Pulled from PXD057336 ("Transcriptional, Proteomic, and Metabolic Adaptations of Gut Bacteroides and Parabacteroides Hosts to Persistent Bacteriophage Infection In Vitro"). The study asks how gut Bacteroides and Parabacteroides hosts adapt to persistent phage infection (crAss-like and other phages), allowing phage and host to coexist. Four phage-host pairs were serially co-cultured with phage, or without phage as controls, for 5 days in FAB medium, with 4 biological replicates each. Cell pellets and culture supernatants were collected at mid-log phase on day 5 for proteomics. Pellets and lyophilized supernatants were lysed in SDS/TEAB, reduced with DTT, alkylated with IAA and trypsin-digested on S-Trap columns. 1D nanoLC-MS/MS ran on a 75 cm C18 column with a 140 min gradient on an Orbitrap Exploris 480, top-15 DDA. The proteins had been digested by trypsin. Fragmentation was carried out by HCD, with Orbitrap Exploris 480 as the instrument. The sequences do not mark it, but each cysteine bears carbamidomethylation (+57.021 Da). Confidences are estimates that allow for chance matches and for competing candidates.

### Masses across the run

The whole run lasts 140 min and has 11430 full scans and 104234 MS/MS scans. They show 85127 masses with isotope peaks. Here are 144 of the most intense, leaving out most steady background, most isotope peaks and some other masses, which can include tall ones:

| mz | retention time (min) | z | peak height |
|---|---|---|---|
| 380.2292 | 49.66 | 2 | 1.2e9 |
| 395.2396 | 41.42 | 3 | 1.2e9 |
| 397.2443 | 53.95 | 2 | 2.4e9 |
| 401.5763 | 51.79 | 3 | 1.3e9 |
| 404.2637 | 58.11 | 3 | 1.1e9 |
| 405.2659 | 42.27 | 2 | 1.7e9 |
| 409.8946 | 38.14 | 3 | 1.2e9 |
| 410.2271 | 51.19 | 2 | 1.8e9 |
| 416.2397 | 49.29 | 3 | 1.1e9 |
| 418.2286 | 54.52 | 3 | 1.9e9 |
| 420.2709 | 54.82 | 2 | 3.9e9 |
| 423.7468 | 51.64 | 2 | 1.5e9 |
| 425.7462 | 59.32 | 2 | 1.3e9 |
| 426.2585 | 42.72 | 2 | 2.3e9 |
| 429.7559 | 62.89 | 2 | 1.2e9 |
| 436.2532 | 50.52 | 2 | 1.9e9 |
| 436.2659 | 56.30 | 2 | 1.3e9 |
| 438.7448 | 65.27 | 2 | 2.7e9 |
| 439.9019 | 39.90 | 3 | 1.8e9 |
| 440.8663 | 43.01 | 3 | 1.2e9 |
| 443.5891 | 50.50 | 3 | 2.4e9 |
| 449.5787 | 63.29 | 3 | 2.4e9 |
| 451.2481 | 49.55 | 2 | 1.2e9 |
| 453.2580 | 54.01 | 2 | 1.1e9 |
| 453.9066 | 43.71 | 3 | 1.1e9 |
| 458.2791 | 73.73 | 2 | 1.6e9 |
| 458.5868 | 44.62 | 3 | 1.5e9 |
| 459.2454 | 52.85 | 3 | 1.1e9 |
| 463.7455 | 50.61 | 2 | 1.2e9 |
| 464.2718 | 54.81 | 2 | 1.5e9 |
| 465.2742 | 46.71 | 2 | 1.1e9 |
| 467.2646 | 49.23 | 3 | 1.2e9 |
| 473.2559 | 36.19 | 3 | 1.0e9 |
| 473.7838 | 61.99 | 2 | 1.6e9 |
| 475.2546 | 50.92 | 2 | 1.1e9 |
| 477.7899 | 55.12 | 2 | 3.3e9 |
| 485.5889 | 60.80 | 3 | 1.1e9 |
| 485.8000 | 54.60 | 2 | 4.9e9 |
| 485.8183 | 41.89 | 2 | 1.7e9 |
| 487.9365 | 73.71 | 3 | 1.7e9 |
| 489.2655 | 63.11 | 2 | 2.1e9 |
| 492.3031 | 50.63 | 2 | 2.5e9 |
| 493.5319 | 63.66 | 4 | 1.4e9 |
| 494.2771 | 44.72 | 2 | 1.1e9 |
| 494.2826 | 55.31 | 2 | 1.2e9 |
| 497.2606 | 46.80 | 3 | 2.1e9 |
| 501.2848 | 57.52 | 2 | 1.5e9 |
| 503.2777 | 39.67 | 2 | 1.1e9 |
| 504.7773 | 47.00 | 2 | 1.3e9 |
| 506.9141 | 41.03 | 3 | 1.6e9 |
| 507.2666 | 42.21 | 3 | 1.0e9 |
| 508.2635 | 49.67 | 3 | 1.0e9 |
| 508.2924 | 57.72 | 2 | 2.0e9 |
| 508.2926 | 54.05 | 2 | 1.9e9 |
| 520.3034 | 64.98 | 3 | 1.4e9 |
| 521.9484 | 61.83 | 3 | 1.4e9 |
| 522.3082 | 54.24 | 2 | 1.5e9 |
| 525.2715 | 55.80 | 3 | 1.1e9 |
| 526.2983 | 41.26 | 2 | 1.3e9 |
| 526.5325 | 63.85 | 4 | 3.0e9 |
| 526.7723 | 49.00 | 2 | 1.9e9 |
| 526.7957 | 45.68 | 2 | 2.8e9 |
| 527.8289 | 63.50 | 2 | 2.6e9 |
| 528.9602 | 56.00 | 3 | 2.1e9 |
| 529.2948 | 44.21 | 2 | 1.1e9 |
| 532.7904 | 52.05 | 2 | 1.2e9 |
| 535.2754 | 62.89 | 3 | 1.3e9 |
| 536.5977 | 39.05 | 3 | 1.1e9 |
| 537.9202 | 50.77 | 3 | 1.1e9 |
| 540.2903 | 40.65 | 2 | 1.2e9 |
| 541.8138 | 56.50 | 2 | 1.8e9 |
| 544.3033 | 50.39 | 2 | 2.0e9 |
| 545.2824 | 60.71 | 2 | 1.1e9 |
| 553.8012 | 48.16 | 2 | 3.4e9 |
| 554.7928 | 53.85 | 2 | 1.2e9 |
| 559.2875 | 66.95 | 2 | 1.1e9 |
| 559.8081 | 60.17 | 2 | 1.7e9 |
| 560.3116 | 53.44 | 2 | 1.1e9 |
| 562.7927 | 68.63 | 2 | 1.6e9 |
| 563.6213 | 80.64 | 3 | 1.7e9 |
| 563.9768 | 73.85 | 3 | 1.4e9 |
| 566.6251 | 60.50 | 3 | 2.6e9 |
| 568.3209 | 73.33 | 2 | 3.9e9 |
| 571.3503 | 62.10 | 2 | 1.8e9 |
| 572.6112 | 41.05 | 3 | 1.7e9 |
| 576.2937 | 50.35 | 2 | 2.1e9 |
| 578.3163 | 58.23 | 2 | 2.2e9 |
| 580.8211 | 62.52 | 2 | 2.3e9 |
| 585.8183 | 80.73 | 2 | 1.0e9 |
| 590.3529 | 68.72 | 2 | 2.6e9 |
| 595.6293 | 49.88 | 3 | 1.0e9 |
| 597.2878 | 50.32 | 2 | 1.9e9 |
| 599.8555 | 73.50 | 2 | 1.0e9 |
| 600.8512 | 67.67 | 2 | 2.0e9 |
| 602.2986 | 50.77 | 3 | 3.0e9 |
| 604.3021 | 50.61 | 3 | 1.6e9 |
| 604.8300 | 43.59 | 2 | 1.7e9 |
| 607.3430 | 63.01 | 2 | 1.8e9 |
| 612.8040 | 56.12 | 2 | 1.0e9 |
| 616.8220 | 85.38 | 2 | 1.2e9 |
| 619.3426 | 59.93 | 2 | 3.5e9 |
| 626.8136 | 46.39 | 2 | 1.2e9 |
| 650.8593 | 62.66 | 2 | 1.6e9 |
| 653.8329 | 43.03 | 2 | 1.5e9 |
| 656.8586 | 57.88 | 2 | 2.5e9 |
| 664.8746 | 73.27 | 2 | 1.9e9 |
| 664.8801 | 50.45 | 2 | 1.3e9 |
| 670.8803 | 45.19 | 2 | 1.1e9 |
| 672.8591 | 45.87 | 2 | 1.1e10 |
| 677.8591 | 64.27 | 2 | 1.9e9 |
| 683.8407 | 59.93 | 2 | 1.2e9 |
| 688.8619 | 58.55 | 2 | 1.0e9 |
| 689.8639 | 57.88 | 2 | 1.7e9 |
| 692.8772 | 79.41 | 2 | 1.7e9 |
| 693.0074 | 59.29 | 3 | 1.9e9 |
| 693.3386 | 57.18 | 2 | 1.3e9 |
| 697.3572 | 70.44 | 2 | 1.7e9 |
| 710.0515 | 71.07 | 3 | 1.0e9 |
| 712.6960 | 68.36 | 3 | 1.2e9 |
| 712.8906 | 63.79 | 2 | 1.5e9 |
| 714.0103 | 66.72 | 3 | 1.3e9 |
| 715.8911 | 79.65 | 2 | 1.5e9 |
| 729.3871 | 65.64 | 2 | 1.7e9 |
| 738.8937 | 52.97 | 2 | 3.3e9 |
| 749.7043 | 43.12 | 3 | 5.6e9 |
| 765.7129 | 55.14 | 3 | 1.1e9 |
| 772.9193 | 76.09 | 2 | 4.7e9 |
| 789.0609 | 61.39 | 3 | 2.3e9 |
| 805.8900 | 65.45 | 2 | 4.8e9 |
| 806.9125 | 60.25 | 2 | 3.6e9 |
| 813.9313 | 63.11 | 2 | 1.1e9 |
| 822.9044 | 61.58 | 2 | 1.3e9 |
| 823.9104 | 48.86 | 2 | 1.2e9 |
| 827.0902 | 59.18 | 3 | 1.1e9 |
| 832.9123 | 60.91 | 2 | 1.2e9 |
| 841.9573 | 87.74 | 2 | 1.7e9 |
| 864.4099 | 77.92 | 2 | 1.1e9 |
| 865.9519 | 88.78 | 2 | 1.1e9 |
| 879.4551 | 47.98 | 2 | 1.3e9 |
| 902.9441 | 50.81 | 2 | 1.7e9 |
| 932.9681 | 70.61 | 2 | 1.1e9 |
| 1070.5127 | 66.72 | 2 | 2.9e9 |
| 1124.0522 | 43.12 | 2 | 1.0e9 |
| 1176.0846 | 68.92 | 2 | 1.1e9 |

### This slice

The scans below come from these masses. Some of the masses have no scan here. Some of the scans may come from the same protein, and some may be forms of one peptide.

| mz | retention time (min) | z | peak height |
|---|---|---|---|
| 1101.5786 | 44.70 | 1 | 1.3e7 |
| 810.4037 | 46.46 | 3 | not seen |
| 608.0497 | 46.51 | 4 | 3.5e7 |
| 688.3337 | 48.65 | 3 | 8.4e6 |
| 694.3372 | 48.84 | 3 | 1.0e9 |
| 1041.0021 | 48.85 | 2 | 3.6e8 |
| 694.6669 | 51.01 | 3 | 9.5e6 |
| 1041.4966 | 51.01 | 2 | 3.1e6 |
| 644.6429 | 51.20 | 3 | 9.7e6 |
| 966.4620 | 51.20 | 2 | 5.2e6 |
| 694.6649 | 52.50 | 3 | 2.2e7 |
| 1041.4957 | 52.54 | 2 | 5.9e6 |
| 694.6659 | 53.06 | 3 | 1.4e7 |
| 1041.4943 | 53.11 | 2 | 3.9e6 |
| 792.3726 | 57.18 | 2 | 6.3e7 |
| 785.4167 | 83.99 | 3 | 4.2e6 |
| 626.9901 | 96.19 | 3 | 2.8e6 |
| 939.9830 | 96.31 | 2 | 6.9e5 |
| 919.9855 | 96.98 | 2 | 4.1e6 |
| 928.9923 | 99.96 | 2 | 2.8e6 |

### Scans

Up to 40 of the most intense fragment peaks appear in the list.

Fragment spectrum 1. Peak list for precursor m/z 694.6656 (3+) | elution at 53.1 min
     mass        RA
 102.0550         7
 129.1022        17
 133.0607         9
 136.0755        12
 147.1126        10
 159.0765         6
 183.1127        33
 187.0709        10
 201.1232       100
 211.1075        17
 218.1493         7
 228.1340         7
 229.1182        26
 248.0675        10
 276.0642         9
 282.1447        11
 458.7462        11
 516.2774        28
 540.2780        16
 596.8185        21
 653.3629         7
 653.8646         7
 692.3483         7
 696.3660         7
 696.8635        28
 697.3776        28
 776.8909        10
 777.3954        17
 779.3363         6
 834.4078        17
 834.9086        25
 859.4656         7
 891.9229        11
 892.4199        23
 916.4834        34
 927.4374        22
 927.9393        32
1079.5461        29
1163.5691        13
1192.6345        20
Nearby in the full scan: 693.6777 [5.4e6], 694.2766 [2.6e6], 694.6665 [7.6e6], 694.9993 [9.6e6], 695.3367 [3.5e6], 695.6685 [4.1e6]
Annotation:
147.1126 y(1) +K
218.1493 y(2) +A
516.2774 y(5) +PSN
859.4656 y(9)
916.4834 y(10) +G
458.7462 y(10)(2+)
1079.5461 y(11) +Y
540.2780 y(11)(2+)
1192.6345 y(12) +L
596.8185 y(12)(2+)
653.3629 y(13)(2+) +I
776.8909 y(15)(2+) +CS
834.4078 y(16)(2+) +N(+0.98)
891.9229 y(17)(2+) +D
927.4374 y(18)(2+) +A
229.1182 b(2) +EV
129.1022 y(1)-18
211.1075 b(2)-18
282.1447 b(3)-18
102.0550 a(1)
201.1232 a(2)
159.0765 internal SA
187.0709 internal AD
248.0675 internal CS
276.0642 internal N(+0.98)C
136.0755 Y immonium
653.8646 y(13)(2+)+i
777.3954 y(15)(2+)+i
834.9086 y(16)(2+)+i
927.9393 y(18)(2+)+i
Peptide call: EVADN(+0.98)CSILYGGSAKPSNAK
Estimated confidence: 98%

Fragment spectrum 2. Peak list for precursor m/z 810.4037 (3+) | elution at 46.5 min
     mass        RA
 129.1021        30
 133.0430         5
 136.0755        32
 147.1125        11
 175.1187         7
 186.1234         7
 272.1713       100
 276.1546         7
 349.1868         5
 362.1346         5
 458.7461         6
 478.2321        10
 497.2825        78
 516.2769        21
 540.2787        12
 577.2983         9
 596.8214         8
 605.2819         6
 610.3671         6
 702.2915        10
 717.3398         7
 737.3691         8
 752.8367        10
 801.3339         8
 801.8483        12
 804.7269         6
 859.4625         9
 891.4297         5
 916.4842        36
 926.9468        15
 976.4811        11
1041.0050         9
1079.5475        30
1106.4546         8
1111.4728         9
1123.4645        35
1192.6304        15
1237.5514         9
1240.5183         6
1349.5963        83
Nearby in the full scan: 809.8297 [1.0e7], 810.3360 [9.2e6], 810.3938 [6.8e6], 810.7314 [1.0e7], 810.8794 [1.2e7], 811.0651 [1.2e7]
Against scan 1, this peptide measures about 347.21 Da heavier. Shared peaks include that scan's y(5), y(9), y(10), y(10)(2+), y(11), y(11)(2+), y(12) and y(12)(2+).
Annotation:
147.1125 y(1) +K
516.2769 y(5)
859.4625 y(9)
916.4842 y(10) +G
458.7461 y(10)(2+)
1079.5475 y(11) +Y
540.2787 y(11)(2+)
1192.6304 y(12) +L
596.8214 y(12)(2+)
891.4297 y(17)(2+)
926.9468 y(18)(2+) +A
976.4811 y(19)(2+) +V
1041.0050 y(20)(2+) +E
349.1868 b(3) +YGK
478.2321 b(4) +E
577.2983 b(5) +V
1237.5514 b(11)
129.1021 y(1)-18
1106.4546 b(10)-18
804.7269 prec-17(3+)
133.0430 C(cam) immonium
136.0755 Y immonium
Peptide call: YGKEVADNCSILYGGSAKPSNAK
Estimated confidence: 90%

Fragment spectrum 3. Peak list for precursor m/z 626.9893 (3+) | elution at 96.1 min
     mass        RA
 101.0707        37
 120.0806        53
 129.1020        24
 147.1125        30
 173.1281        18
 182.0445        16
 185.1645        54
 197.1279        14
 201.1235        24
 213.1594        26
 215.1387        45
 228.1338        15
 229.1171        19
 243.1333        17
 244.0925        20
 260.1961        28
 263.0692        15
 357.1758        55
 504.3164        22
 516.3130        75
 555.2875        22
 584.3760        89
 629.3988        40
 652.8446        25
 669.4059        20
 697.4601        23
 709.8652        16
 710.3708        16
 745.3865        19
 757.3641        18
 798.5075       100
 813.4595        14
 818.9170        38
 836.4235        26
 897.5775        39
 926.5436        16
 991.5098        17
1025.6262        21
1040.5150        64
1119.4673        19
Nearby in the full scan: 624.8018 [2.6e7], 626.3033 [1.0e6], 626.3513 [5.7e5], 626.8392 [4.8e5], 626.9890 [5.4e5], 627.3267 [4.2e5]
Annotation:
147.1125 y(1) +K
260.1961 y(2) +L
516.3130 y(6)
629.3988 y(7) +I
652.8446 y(14)(2+)
709.8652 y(15)(2+) +N
745.3865 y(16)(2+) +A
818.9170 y(17)(2+) +F
243.1333 b(2) +EL
129.1020 y(1)-18
1119.4673 b(11)-18
215.1387 a(2)
228.1338 internal GGL
120.0806 F immonium
710.3708 y(15)(2+)+i
Peptide call: ELFANPDVDGGLIGGAALK plus a sodium ion in place of a proton (+21.982 Da), site not determined
Estimated confidence: 40%

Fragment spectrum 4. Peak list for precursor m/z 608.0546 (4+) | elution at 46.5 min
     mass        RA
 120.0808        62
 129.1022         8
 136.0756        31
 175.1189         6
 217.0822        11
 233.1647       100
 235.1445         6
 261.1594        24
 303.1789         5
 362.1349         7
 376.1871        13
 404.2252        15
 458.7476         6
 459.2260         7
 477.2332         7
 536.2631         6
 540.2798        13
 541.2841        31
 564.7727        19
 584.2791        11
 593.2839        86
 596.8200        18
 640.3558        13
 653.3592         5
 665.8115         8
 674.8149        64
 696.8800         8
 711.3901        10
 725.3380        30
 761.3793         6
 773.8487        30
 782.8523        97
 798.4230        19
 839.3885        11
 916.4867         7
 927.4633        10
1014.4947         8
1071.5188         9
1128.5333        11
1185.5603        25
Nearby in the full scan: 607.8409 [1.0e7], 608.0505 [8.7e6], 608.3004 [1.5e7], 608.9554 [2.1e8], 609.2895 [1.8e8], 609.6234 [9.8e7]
The same neutral mass as scan 2, at another charge and at about the same time. Recurring here: scan 2's y(10), y(10)(2+), y(11)(2+) and y(12)(2+).
Annotation:
916.4867 y(10)
458.7476 y(10)(2+)
540.2798 y(11)(2+) +Y
596.8200 y(12)(2+) +L
653.3592 y(13)(2+) +I
696.8800 y(14)(2+) +S
129.1022 y(1)-18
136.0756 Y immonium
Peptide call: YGKEVADNCSILYGGSAKPSNAK
Estimated confidence: 60%
Probably mixed in: FIDTYGGGSESAVHTQR, 3+, precursor 608.96. Ions: y(1) 175.1189, b(2) 261.1594, y(2) 303.1789, b(3) 376.1871, y(3) 404.2252, b(4) 477.2332, y(4) 541.2841, y(5) 640.3558, y(6) 711.3901, y(7) 798.4230, y(8) 927.4633, y(9) 1014.4947, y(10) 1071.5188, y(12) 1185.5603

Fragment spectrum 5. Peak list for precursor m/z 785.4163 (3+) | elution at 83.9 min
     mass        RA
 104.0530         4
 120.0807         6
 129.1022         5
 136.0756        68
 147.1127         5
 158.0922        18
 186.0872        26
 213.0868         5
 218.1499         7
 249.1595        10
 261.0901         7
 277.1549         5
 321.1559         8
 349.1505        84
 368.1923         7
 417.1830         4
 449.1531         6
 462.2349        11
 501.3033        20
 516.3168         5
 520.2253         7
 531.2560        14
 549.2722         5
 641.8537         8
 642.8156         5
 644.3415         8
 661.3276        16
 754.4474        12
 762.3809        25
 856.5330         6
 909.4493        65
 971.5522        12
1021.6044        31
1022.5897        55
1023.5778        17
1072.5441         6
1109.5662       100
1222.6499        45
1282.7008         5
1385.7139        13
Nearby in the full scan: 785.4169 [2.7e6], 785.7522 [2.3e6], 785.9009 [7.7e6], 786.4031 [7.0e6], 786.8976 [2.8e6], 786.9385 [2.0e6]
Annotation:
147.1127 y(1) +K
516.3168 y(6)
856.5330 y(10)
971.5522 y(11) +D
1282.7008 y(14) +PDV
641.8537 y(14)(2+)
1072.5441 b(10)
642.8156 b(12)(2+) +PD
129.1022 y(1)-18
120.0807 F immonium
Peptide call: PSNAKELFANPDVDGGLIGGAALK
Estimated confidence: 90%

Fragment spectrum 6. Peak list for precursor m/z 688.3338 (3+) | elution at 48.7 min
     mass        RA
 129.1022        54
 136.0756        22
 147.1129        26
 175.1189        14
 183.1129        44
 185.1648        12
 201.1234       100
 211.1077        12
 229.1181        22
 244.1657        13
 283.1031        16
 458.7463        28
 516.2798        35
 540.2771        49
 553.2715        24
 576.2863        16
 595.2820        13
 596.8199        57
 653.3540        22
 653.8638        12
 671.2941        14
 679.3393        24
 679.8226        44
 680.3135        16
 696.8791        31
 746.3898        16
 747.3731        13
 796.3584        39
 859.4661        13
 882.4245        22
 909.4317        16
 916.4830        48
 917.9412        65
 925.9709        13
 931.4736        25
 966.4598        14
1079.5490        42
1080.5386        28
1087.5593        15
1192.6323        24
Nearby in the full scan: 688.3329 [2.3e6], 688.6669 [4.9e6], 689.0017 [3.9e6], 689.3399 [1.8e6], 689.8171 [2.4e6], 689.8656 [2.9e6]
Relative to scan 1, this peptide measures about 19.00 Da lighter. The peaks in common include that scan's y(5), y(9), y(10), y(10)(2+), y(11), y(11)(2+), y(12) and y(12)(2+). Moved by the same mass, divided by the ion's charge: scan 1's y(17)(2+) to 882.4245, y(18)(2+) to 917.9412.
Annotation:
147.1129 y(1) +K
516.2798 y(5)
859.4661 y(9)
916.4830 y(10) +G
458.7463 y(10)(2+)
1079.5490 y(11) +Y
540.2771 y(11)(2+)
1192.6323 y(12) +L
596.8199 y(12)(2+)
696.8791 y(14)(2+) +SI
882.4245 y(17)(2+) +D(-18.01)NC
917.9412 y(18)(2+) +A
229.1181 b(2) +EV
129.1022 y(1)-18
909.4317 y(18)-17(2+)
211.1077 b(2)-18
201.1234 a(2)
283.1031 internal AD(-18.01)N
136.0756 Y immonium
Peptide call: EVAD(-18.01)NCSILYGGSAKPSNAK
Estimated confidence: 85%

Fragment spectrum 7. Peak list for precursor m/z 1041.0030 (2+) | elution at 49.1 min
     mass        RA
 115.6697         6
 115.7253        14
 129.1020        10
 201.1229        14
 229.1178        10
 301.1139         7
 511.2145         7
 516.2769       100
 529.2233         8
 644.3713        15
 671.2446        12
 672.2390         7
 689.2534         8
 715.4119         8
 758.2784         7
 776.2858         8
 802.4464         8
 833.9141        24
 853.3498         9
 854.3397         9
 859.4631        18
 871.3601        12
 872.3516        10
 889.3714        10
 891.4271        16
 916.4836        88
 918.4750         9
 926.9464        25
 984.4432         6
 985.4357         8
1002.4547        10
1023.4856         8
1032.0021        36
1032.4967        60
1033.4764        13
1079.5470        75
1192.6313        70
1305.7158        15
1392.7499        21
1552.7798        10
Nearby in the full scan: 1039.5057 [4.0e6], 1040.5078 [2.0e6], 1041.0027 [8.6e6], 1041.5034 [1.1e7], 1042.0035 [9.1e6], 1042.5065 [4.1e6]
Against scan 1, this peptide measures about 0.98 Da lighter. Recurring here: scan 1's b(2), y(5), y(9), y(10), y(11) and y(12). Moved by the same mass, divided by the ion's charge: that scan's y(16)(2+) to 833.9141, y(17)(2+) to 891.4271, y(18)(2+) to 926.9464.
Annotation:
516.2769 y(5)
644.3713 y(6) +K
715.4119 y(7) +A
802.4464 y(8) +S
859.4631 y(9) +G
916.4836 y(10) +G
1079.5470 y(11) +Y
1192.6313 y(12) +L
1305.7158 y(13) +I
1392.7499 y(14) +S
1552.7798 y(15) +C
833.9141 y(16)(2+) +N
891.4271 y(17)(2+) +D
926.9464 y(18)(2+) +A
229.1178 b(2) +EV
529.2233 b(5) +ADN
689.2534 b(6) +C
776.2858 b(7) +S
889.3714 b(8) +I
1002.4547 b(9) +L
129.1020 y(1)-18
511.2145 b(5)-18
671.2446 b(6)-18
758.2784 b(7)-18
871.3601 b(8)-18
872.3516 b(8)-17
984.4432 b(9)-18
985.4357 b(9)-17
201.1229 a(2)
1032.0021 prec-18(2+)
1032.4967 prec-17(2+)
301.1139 internal ADN
Peptide call: EVADNCSILYGGSAKPSNAK
Estimated confidence: 99%

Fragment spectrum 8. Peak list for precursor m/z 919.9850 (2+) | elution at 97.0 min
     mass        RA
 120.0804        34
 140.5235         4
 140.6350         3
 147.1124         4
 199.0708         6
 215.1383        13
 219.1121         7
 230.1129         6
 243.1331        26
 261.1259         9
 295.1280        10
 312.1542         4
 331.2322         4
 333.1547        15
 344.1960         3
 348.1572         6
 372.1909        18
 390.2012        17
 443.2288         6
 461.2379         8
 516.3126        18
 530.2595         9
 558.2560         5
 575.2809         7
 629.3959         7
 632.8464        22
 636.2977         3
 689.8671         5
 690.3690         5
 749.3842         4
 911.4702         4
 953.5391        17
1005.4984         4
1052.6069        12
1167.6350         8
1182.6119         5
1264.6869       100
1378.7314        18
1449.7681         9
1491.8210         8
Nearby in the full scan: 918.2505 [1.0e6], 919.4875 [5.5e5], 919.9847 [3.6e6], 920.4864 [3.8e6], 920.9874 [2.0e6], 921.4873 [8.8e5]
Annotation:
147.1124 y(1) +K
331.2322 y(3) +AL
516.3126 y(6) +GGA
629.3959 y(7) +I
953.5391 y(11)
1052.6069 y(12) +V
1167.6350 y(13) +D
1264.6869 y(14) +P
632.8464 y(14)(2+)
1378.7314 y(15) +N
689.8671 y(15)(2+)
1449.7681 y(16) +A
243.1331 b(2) +EL
390.2012 b(3) +F
461.2379 b(4) +A
575.2809 b(5) +N
372.1909 b(3)-18
443.2288 b(4)-18
558.2560 b(5)-17
215.1383 a(2)
911.4702 prec-17(2+)
219.1121 internal FA
312.1542 internal PDV
333.1547 internal FAN
120.0804 F immonium
690.3690 y(15)(2+)+i
Peptide call: ELFANPDVD(-18.01)GGLIGGAALK
Estimated confidence: 85%

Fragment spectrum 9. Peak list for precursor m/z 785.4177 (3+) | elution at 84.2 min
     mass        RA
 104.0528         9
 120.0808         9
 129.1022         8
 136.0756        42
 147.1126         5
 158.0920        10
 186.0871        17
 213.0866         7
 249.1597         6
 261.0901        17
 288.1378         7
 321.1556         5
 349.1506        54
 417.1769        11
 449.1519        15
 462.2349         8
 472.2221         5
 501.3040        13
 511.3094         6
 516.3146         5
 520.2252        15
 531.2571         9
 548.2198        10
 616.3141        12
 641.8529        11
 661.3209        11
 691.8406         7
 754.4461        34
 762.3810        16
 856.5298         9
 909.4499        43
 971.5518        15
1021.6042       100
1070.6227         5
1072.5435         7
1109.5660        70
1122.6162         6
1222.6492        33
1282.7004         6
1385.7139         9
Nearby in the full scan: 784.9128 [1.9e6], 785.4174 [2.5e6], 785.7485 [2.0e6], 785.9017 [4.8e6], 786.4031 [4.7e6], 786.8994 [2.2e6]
The same precursor as scan 5 and at about the same time. Recurring here: scan 5's b(10), y(1), y(6), y(10), y(11), y(14) and y(14)(2+).
Annotation:
147.1126 y(1) +K
516.3146 y(6)
856.5298 y(10)
971.5518 y(11) +D
1070.6227 y(12) +V
1282.7004 y(14) +PD
641.8529 y(14)(2+)
1072.5435 b(10)
129.1022 y(1)-18
120.0808 F immonium
Peptide call: PSNAKELFANPDVDGGLIGGAALK
Estimated confidence: 90%

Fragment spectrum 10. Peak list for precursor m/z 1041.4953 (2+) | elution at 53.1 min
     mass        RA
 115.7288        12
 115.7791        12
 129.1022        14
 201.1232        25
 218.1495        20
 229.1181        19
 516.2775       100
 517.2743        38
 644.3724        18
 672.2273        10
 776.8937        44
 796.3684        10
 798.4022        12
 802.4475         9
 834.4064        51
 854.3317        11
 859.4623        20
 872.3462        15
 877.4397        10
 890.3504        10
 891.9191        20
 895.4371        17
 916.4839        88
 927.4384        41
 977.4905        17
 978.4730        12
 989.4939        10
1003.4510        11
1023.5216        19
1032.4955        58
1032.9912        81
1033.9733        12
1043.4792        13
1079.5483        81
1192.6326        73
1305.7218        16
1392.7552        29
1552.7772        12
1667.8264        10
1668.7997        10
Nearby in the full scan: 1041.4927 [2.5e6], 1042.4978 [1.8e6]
The same neutral mass as scan 1, at another charge and at about the same time. Recurring here: scan 1's y(9), y(10), y(11), y(12), y(15)(2+), y(16)(2+), y(17)(2+) and y(18)(2+).
Annotation:
218.1495 y(2) +AK
516.2775 y(5) +PSN
644.3724 y(6) +K
802.4475 y(8) +SA
859.4623 y(9) +G
916.4839 y(10) +G
1079.5483 y(11) +Y
1192.6326 y(12) +L
1305.7218 y(13) +I
1392.7552 y(14) +S
1552.7772 y(15) +C
776.8937 y(15)(2+)
834.4064 y(16)(2+) +N(+0.98)
891.9191 y(17)(2+) +D
927.4384 y(18)(2+) +A
229.1181 b(2) +EV
890.3504 b(8)
129.1022 y(1)-18
672.2273 b(6)-18
872.3462 b(8)-18
201.1232 a(2)
1032.4955 prec-18(2+)
1032.9912 prec-18(2+)+i
Peptide call: EVADN(+0.98)CSILYGGSAKPSNAK
Estimated confidence: 99%

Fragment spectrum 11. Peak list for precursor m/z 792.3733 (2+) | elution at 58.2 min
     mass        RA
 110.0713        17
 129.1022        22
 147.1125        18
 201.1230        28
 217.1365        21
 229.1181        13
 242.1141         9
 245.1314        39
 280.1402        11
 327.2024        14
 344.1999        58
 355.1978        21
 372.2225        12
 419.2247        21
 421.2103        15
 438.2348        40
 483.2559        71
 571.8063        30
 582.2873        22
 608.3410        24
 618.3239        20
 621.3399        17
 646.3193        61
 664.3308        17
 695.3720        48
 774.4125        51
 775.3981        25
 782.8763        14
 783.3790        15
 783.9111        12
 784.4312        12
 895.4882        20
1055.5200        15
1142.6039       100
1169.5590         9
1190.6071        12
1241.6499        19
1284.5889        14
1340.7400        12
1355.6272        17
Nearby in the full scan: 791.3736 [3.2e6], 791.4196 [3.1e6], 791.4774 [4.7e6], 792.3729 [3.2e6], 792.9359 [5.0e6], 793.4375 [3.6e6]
Relative to scan 7, this peptide measures about 497.26 Da lighter. Shared peaks include that scan's b(2). Moved by the same mass: that scan's y(6) to 147.1125 (y(1) here), y(10) to 419.2247 (y(5) here), y(11) to 582.2873 (y(6) here), y(12) to 695.3720 (y(7) here), y(14) to 895.4882 (y(9) here).
Annotation:
147.1125 y(1) +K
419.2247 y(5)
582.2873 y(6) +Y
695.3720 y(7) +L
895.4882 y(9) +SI
1055.5200 y(10) +C
1169.5590 y(11) +N
1284.5889 y(12) +D
1355.6272 y(13) +A
229.1181 b(2) +EV
129.1022 y(1)-18
201.1230 a(2)
Peptide call: EVADNCSILYGGSAK
Estimated confidence: 99%

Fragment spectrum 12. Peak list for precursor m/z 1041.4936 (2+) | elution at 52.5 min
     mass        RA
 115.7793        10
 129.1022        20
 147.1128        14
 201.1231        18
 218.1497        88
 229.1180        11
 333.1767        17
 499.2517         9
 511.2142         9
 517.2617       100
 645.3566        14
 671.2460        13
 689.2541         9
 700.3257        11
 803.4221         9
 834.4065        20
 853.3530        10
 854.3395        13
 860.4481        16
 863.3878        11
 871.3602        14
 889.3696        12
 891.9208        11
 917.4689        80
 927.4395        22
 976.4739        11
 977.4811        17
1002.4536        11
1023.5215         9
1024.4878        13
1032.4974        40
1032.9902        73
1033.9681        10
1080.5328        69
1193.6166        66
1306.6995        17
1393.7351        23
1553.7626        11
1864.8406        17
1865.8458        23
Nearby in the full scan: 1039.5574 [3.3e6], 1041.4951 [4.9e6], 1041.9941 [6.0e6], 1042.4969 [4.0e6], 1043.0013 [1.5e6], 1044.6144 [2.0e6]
Same neutral mass as scan 1, at another charge. A modification may sit on another residue here, which would move the fragments between the two sites. Shared peaks include that scan's b(2), y(1), y(2), y(16)(2+), y(17)(2+) and y(18)(2+).
Annotation:
147.1128 y(1) +K
218.1497 y(2) +A
333.1767 y(3) +N(+0.98)
517.2617 y(5) +PS
645.3566 y(6) +K
803.4221 y(8) +SA
860.4481 y(9) +G
917.4689 y(10) +G
1080.5328 y(11) +Y
1193.6166 y(12) +L
1306.6995 y(13) +I
1393.7351 y(14) +S
1553.7626 y(15) +C
834.4065 y(16)(2+) +N
891.9208 y(17)(2+) +D
927.4395 y(18)(2+) +A
229.1180 b(2) +EV
689.2541 b(6)
889.3696 b(8) +SI
1002.4536 b(9) +L
1864.8406 b(18)
129.1022 y(1)-18
499.2517 y(5)-18
511.2142 b(5)-18
671.2460 b(6)-18
871.3602 b(8)-18
201.1231 a(2)
1032.4974 prec-18(2+)
1032.9902 prec-17(2+)
1865.8458 b(18)+i
Peptide call: EVADNCSILYGGSAKPSN(+0.98)AK
Estimated confidence: 99%

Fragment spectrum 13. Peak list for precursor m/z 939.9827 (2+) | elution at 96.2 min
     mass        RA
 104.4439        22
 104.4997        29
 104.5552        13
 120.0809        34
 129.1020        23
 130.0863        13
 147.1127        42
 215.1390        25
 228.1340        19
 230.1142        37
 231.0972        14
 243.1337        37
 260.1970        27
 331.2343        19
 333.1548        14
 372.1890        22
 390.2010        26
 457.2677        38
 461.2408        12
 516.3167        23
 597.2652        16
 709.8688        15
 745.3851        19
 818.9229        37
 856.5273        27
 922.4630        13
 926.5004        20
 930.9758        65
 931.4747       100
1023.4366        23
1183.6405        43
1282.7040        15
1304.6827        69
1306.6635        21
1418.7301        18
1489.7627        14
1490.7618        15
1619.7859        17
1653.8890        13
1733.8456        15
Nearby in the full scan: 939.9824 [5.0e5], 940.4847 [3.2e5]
Against scan 8, the neutral mass is about 40.00 Da heavier. Recurring here: that scan's b(2), b(3), b(4), y(1), y(3) and y(6). Moved by the same mass, divided by the ion's charge: that scan's y(14) to 1304.6827, y(15) to 1418.7301, y(15)(2+) to 709.8688, y(16) to 1489.7627.
Annotation:
147.1127 y(1) +K
260.1970 y(2) +L
331.2343 y(3) +A
516.3167 y(6) +GGA
856.5273 y(10)
1304.6827 y(14)
1418.7301 y(15) +N
709.8688 y(15)(2+)
1489.7627 y(16) +A
745.3851 y(16)(2+)
818.9229 y(17)(2+) +F
243.1337 b(2) +EL
390.2010 b(3) +F
461.2408 b(4) +A
1023.4366 b(9)
1619.7859 b(17)
129.1020 y(1)-18
130.0863 y(1)-17
372.1890 b(3)-18
215.1390 a(2)
930.9758 prec-18(2+)
931.4747 prec-17(2+)
228.1340 internal GGL
333.1548 internal FAN
120.0809 F immonium
1490.7618 y(16)+i
Peptide call: ELFANPDVDGGLIGGAALK with a sodium ion in place of a proton (+21.982 Da) (unlocalised)
Estimated confidence: 90%

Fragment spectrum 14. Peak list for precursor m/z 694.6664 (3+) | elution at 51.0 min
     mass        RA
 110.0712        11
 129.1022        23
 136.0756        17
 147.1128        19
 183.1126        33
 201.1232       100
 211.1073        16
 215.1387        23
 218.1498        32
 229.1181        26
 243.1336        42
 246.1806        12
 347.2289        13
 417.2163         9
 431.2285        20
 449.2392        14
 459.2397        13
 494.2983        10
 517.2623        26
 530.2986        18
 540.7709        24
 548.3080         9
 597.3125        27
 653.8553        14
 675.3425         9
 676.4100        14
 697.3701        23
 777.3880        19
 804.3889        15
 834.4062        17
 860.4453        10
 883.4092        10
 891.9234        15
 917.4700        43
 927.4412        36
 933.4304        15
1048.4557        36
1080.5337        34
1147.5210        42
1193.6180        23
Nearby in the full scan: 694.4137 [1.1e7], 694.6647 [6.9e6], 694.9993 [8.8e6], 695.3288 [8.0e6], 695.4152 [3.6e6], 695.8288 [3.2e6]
Same neutral mass as scan 10, in a different charge state, but 2 min earlier. A modification may sit on another residue here, which would move the fragments between the two sites. Shared peaks include scan 10's b(2), y(2), y(16)(2+), y(17)(2+) and y(18)(2+).
Annotation:
147.1128 y(1) +K
218.1498 y(2) +A
517.2623 y(5) +PSN(+0.98)
860.4453 y(9)
917.4700 y(10) +G
459.2397 y(10)(2+)
1080.5337 y(11) +Y
540.7709 y(11)(2+)
1193.6180 y(12) +L
597.3125 y(12)(2+)
653.8553 y(13)(2+) +I
697.3701 y(14)(2+) +S
777.3880 y(15)(2+) +C
834.4062 y(16)(2+) +N
891.9234 y(17)(2+) +D
927.4412 y(18)(2+) +A
229.1181 b(2) +EV
129.1022 y(1)-18
883.4092 y(17)-17(2+)
211.1073 b(2)-18
1147.5210 b(10)-18
201.1232 a(2)
136.0756 Y immonium
Peptide call: EVADNCSILYGGSAKPSN(+0.98)AK
Estimated confidence: 95%

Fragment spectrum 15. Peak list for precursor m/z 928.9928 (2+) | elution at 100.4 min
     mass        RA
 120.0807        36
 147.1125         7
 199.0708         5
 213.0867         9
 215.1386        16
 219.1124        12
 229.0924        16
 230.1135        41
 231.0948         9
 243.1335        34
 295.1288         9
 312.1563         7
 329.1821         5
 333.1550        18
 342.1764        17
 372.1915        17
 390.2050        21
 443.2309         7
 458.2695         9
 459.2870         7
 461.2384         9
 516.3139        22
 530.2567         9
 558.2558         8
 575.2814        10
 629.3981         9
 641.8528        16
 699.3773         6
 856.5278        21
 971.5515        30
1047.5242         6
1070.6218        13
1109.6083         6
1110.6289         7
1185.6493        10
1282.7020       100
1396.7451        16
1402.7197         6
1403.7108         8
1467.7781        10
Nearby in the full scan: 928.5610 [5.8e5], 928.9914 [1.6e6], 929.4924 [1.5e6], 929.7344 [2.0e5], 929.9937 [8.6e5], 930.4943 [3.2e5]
Relative to scan 8, the neutral mass is about 18.02 Da heavier. Shared peaks include scan 8's b(2), b(3), b(4), b(5), y(1), y(6) and y(7). Shifted by that mass, divided by the ion's charge: that scan's y(11) to 971.5515, y(12) to 1070.6218, y(13) to 1185.6493, y(14) to 1282.7020, y(14)(2+) to 641.8528.
Annotation:
147.1125 y(1) +K
459.2870 y(5)
516.3139 y(6) +G
629.3981 y(7) +I
856.5278 y(10) +GGL
971.5515 y(11) +D
1070.6218 y(12) +V
1185.6493 y(13) +D
1282.7020 y(14) +P
641.8528 y(14)(2+)
1396.7451 y(15) +N
1467.7781 y(16) +A
243.1335 b(2) +EL
390.2050 b(3) +F
461.2384 b(4) +A
575.2814 b(5) +N
372.1915 b(3)-18
443.2309 b(4)-18
558.2558 b(5)-17
215.1386 a(2)
213.0867 internal PD
219.1124 internal FA
312.1563 internal PDV
333.1550 internal FAN
120.0807 F immonium
Peptide call: ELFANPDVDGGLIGGAALK
Estimated confidence: 99%

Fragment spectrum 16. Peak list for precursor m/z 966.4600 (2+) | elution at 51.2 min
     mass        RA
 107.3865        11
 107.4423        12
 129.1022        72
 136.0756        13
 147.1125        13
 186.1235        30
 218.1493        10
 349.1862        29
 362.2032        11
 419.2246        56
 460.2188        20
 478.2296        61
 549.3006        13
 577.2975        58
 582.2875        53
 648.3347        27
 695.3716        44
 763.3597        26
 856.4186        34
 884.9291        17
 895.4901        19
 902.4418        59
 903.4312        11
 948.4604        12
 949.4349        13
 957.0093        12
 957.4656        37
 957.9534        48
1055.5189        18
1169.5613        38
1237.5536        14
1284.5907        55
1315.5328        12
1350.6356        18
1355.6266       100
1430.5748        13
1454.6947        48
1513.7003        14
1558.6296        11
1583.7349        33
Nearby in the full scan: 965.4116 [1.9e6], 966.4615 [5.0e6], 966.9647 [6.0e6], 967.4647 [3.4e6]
Against scan 11, this peptide measures about 348.17 Da heavier. Shared peaks include scan 11's y(5), y(6), y(7), y(9), y(10), y(11), y(12) and y(13). Shifted by that mass: scan 11's b(2) to 577.2975 (b(5) here).
Annotation:
147.1125 y(1) +K
218.1493 y(2) +A
362.2032 y(4) +GS
419.2246 y(5) +G
582.2875 y(6) +Y
695.3716 y(7) +L
895.4901 y(9) +SI
1055.5189 y(10) +C
1169.5613 y(11) +N
1284.5907 y(12) +D
1355.6266 y(13) +A
1454.6947 y(14) +V
1583.7349 y(15) +E
856.4186 y(16)(2+) +K
884.9291 y(17)(2+) +G
349.1862 b(3) +YGK
478.2296 b(4) +E
577.2975 b(5) +V
648.3347 b(6) +A
763.3597 b(7) +D
1237.5536 b(11)
1350.6356 b(12) +L
1513.7003 b(13) +Y
129.1022 y(1)-18
460.2188 b(4)-18
549.3006 a(5)
957.9534 prec-17(2+)
186.1235 internal GK
136.0756 Y immonium
Peptide call: YGKEVADNCSILYGGSAK
Estimated confidence: 99%

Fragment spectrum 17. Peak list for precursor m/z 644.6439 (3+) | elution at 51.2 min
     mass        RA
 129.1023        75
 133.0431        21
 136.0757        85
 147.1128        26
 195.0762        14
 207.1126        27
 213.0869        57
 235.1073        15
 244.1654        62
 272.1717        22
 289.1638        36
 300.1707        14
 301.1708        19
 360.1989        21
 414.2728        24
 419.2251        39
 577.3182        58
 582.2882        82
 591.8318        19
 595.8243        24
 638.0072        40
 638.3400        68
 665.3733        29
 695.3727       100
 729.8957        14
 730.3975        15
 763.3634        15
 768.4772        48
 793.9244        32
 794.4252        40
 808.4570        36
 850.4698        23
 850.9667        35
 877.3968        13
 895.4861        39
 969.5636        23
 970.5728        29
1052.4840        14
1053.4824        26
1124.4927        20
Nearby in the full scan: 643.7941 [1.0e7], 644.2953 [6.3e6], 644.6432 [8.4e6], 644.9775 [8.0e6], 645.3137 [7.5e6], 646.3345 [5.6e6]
The same neutral mass as scan 16, at another charge and at about the same time. The peaks in common include that scan's b(7), y(1), y(5), y(6), y(7) and y(9).
Annotation:
147.1128 y(1) +K
419.2251 y(5)
582.2882 y(6) +Y
695.3727 y(7) +L
808.4570 y(8) +I
895.4861 y(9) +S
763.3634 b(7)
877.3968 b(8) +N
129.1023 y(1)-18
133.0431 C(cam) immonium
136.0757 Y immonium
Peptide call: YGKEVADNCSILYGGSAK
Estimated confidence: 90%

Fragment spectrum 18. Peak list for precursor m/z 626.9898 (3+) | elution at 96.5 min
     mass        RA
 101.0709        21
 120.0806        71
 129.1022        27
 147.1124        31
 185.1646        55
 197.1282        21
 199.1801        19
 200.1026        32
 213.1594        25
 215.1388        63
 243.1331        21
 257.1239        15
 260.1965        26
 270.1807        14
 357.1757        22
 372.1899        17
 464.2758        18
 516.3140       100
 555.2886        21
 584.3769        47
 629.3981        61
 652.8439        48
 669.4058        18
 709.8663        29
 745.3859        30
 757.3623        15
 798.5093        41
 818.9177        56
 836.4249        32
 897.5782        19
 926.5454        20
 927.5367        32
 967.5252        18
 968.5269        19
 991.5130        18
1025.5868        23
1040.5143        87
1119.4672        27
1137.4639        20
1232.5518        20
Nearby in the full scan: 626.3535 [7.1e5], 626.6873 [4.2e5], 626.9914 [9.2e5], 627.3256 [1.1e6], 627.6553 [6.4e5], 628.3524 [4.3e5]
Same neutral mass as scan 13, in a different charge state and at about the same time. A modification may sit on another residue here, which would move the fragments between the two sites. The peaks in common include that scan's b(2), y(1), y(2), y(6), y(15)(2+), y(16)(2+) and y(17)(2+).
Annotation:
147.1124 y(1) +K
260.1965 y(2) +L
516.3140 y(6)
629.3981 y(7) +I
652.8439 y(14)(2+)
709.8663 y(15)(2+) +N
745.3859 y(16)(2+) +A
818.9177 y(17)(2+) +F
243.1331 b(2) +EL
129.1022 y(1)-18
372.1899 b(3)-18
1119.4672 b(11)-18
1232.5518 b(12)-18
215.1388 a(2)
200.1026 internal GAA
257.1239 internal GGAA
120.0806 F immonium
Peptide call: ELFANPDVDGGLIGGAALK plus a sodium ion in place of a proton (+21.982 Da), site not determined
Estimated confidence: 90%

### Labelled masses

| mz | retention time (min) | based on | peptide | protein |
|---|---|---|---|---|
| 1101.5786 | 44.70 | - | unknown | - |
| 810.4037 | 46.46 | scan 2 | YGKEVADNCSILYGGSAKPSNAK | tpiA |
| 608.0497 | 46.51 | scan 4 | YGKEVADNCSILYGGSAKPSNAK (uncertain) | tpiA, if the peptide is right |
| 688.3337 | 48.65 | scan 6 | EVAD(-18.01)NCSILYGGSAKPSNAK | tpiA |
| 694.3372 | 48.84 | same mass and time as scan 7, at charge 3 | EVADNCSILYGGSAKPSNAK | tpiA |
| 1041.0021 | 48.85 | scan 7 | EVADNCSILYGGSAKPSNAK | tpiA |
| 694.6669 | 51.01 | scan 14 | EVADNCSILYGGSAKPSN(+0.98)AK | tpiA |
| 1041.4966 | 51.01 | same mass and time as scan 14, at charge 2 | EVADNCSILYGGSAKPSN(+0.98)AK | tpiA |
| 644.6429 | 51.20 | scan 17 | YGKEVADNCSILYGGSAK | tpiA |
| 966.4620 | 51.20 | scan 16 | YGKEVADNCSILYGGSAK | tpiA |
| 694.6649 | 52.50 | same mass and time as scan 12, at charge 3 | EVADNCSILYGGSAKPSN(+0.98)AK | tpiA |
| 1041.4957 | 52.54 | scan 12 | EVADNCSILYGGSAKPSN(+0.98)AK | tpiA |
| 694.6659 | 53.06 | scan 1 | EVADN(+0.98)CSILYGGSAKPSNAK | tpiA |
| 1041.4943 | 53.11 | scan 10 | EVADN(+0.98)CSILYGGSAKPSNAK | tpiA |
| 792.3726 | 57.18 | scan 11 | EVADNCSILYGGSAK | tpiA |
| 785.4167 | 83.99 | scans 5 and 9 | PSNAKELFANPDVDGGLIGGAALK | tpiA |
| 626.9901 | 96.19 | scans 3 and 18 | ELFANPDVDGGLIGGAALK plus a sodium ion in place of a proton (+21.982 Da), site not determined | tpiA |
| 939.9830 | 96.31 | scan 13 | ELFANPDVDGGLIGGAALK with a sodium ion in place of a proton (+21.982 Da) (unlocalised) | tpiA |
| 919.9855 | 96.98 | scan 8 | ELFANPDVD(-18.01)GGLIGGAALK | tpiA |
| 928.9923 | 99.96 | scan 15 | ELFANPDVDGGLIGGAALK | tpiA |

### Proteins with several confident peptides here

- Scans 1, 2, 5, 6, 7, 8, 9, 10, 11, 12, 13, 14, 15, 16, 17 and 18: 6 peptides of Triosephosphate isomerase (tpiA, A0A139LST5, Bacteroides intestinalis). These scans cover residues 198-239 of its 251 residues. Scans 3 and 4 may belong here too.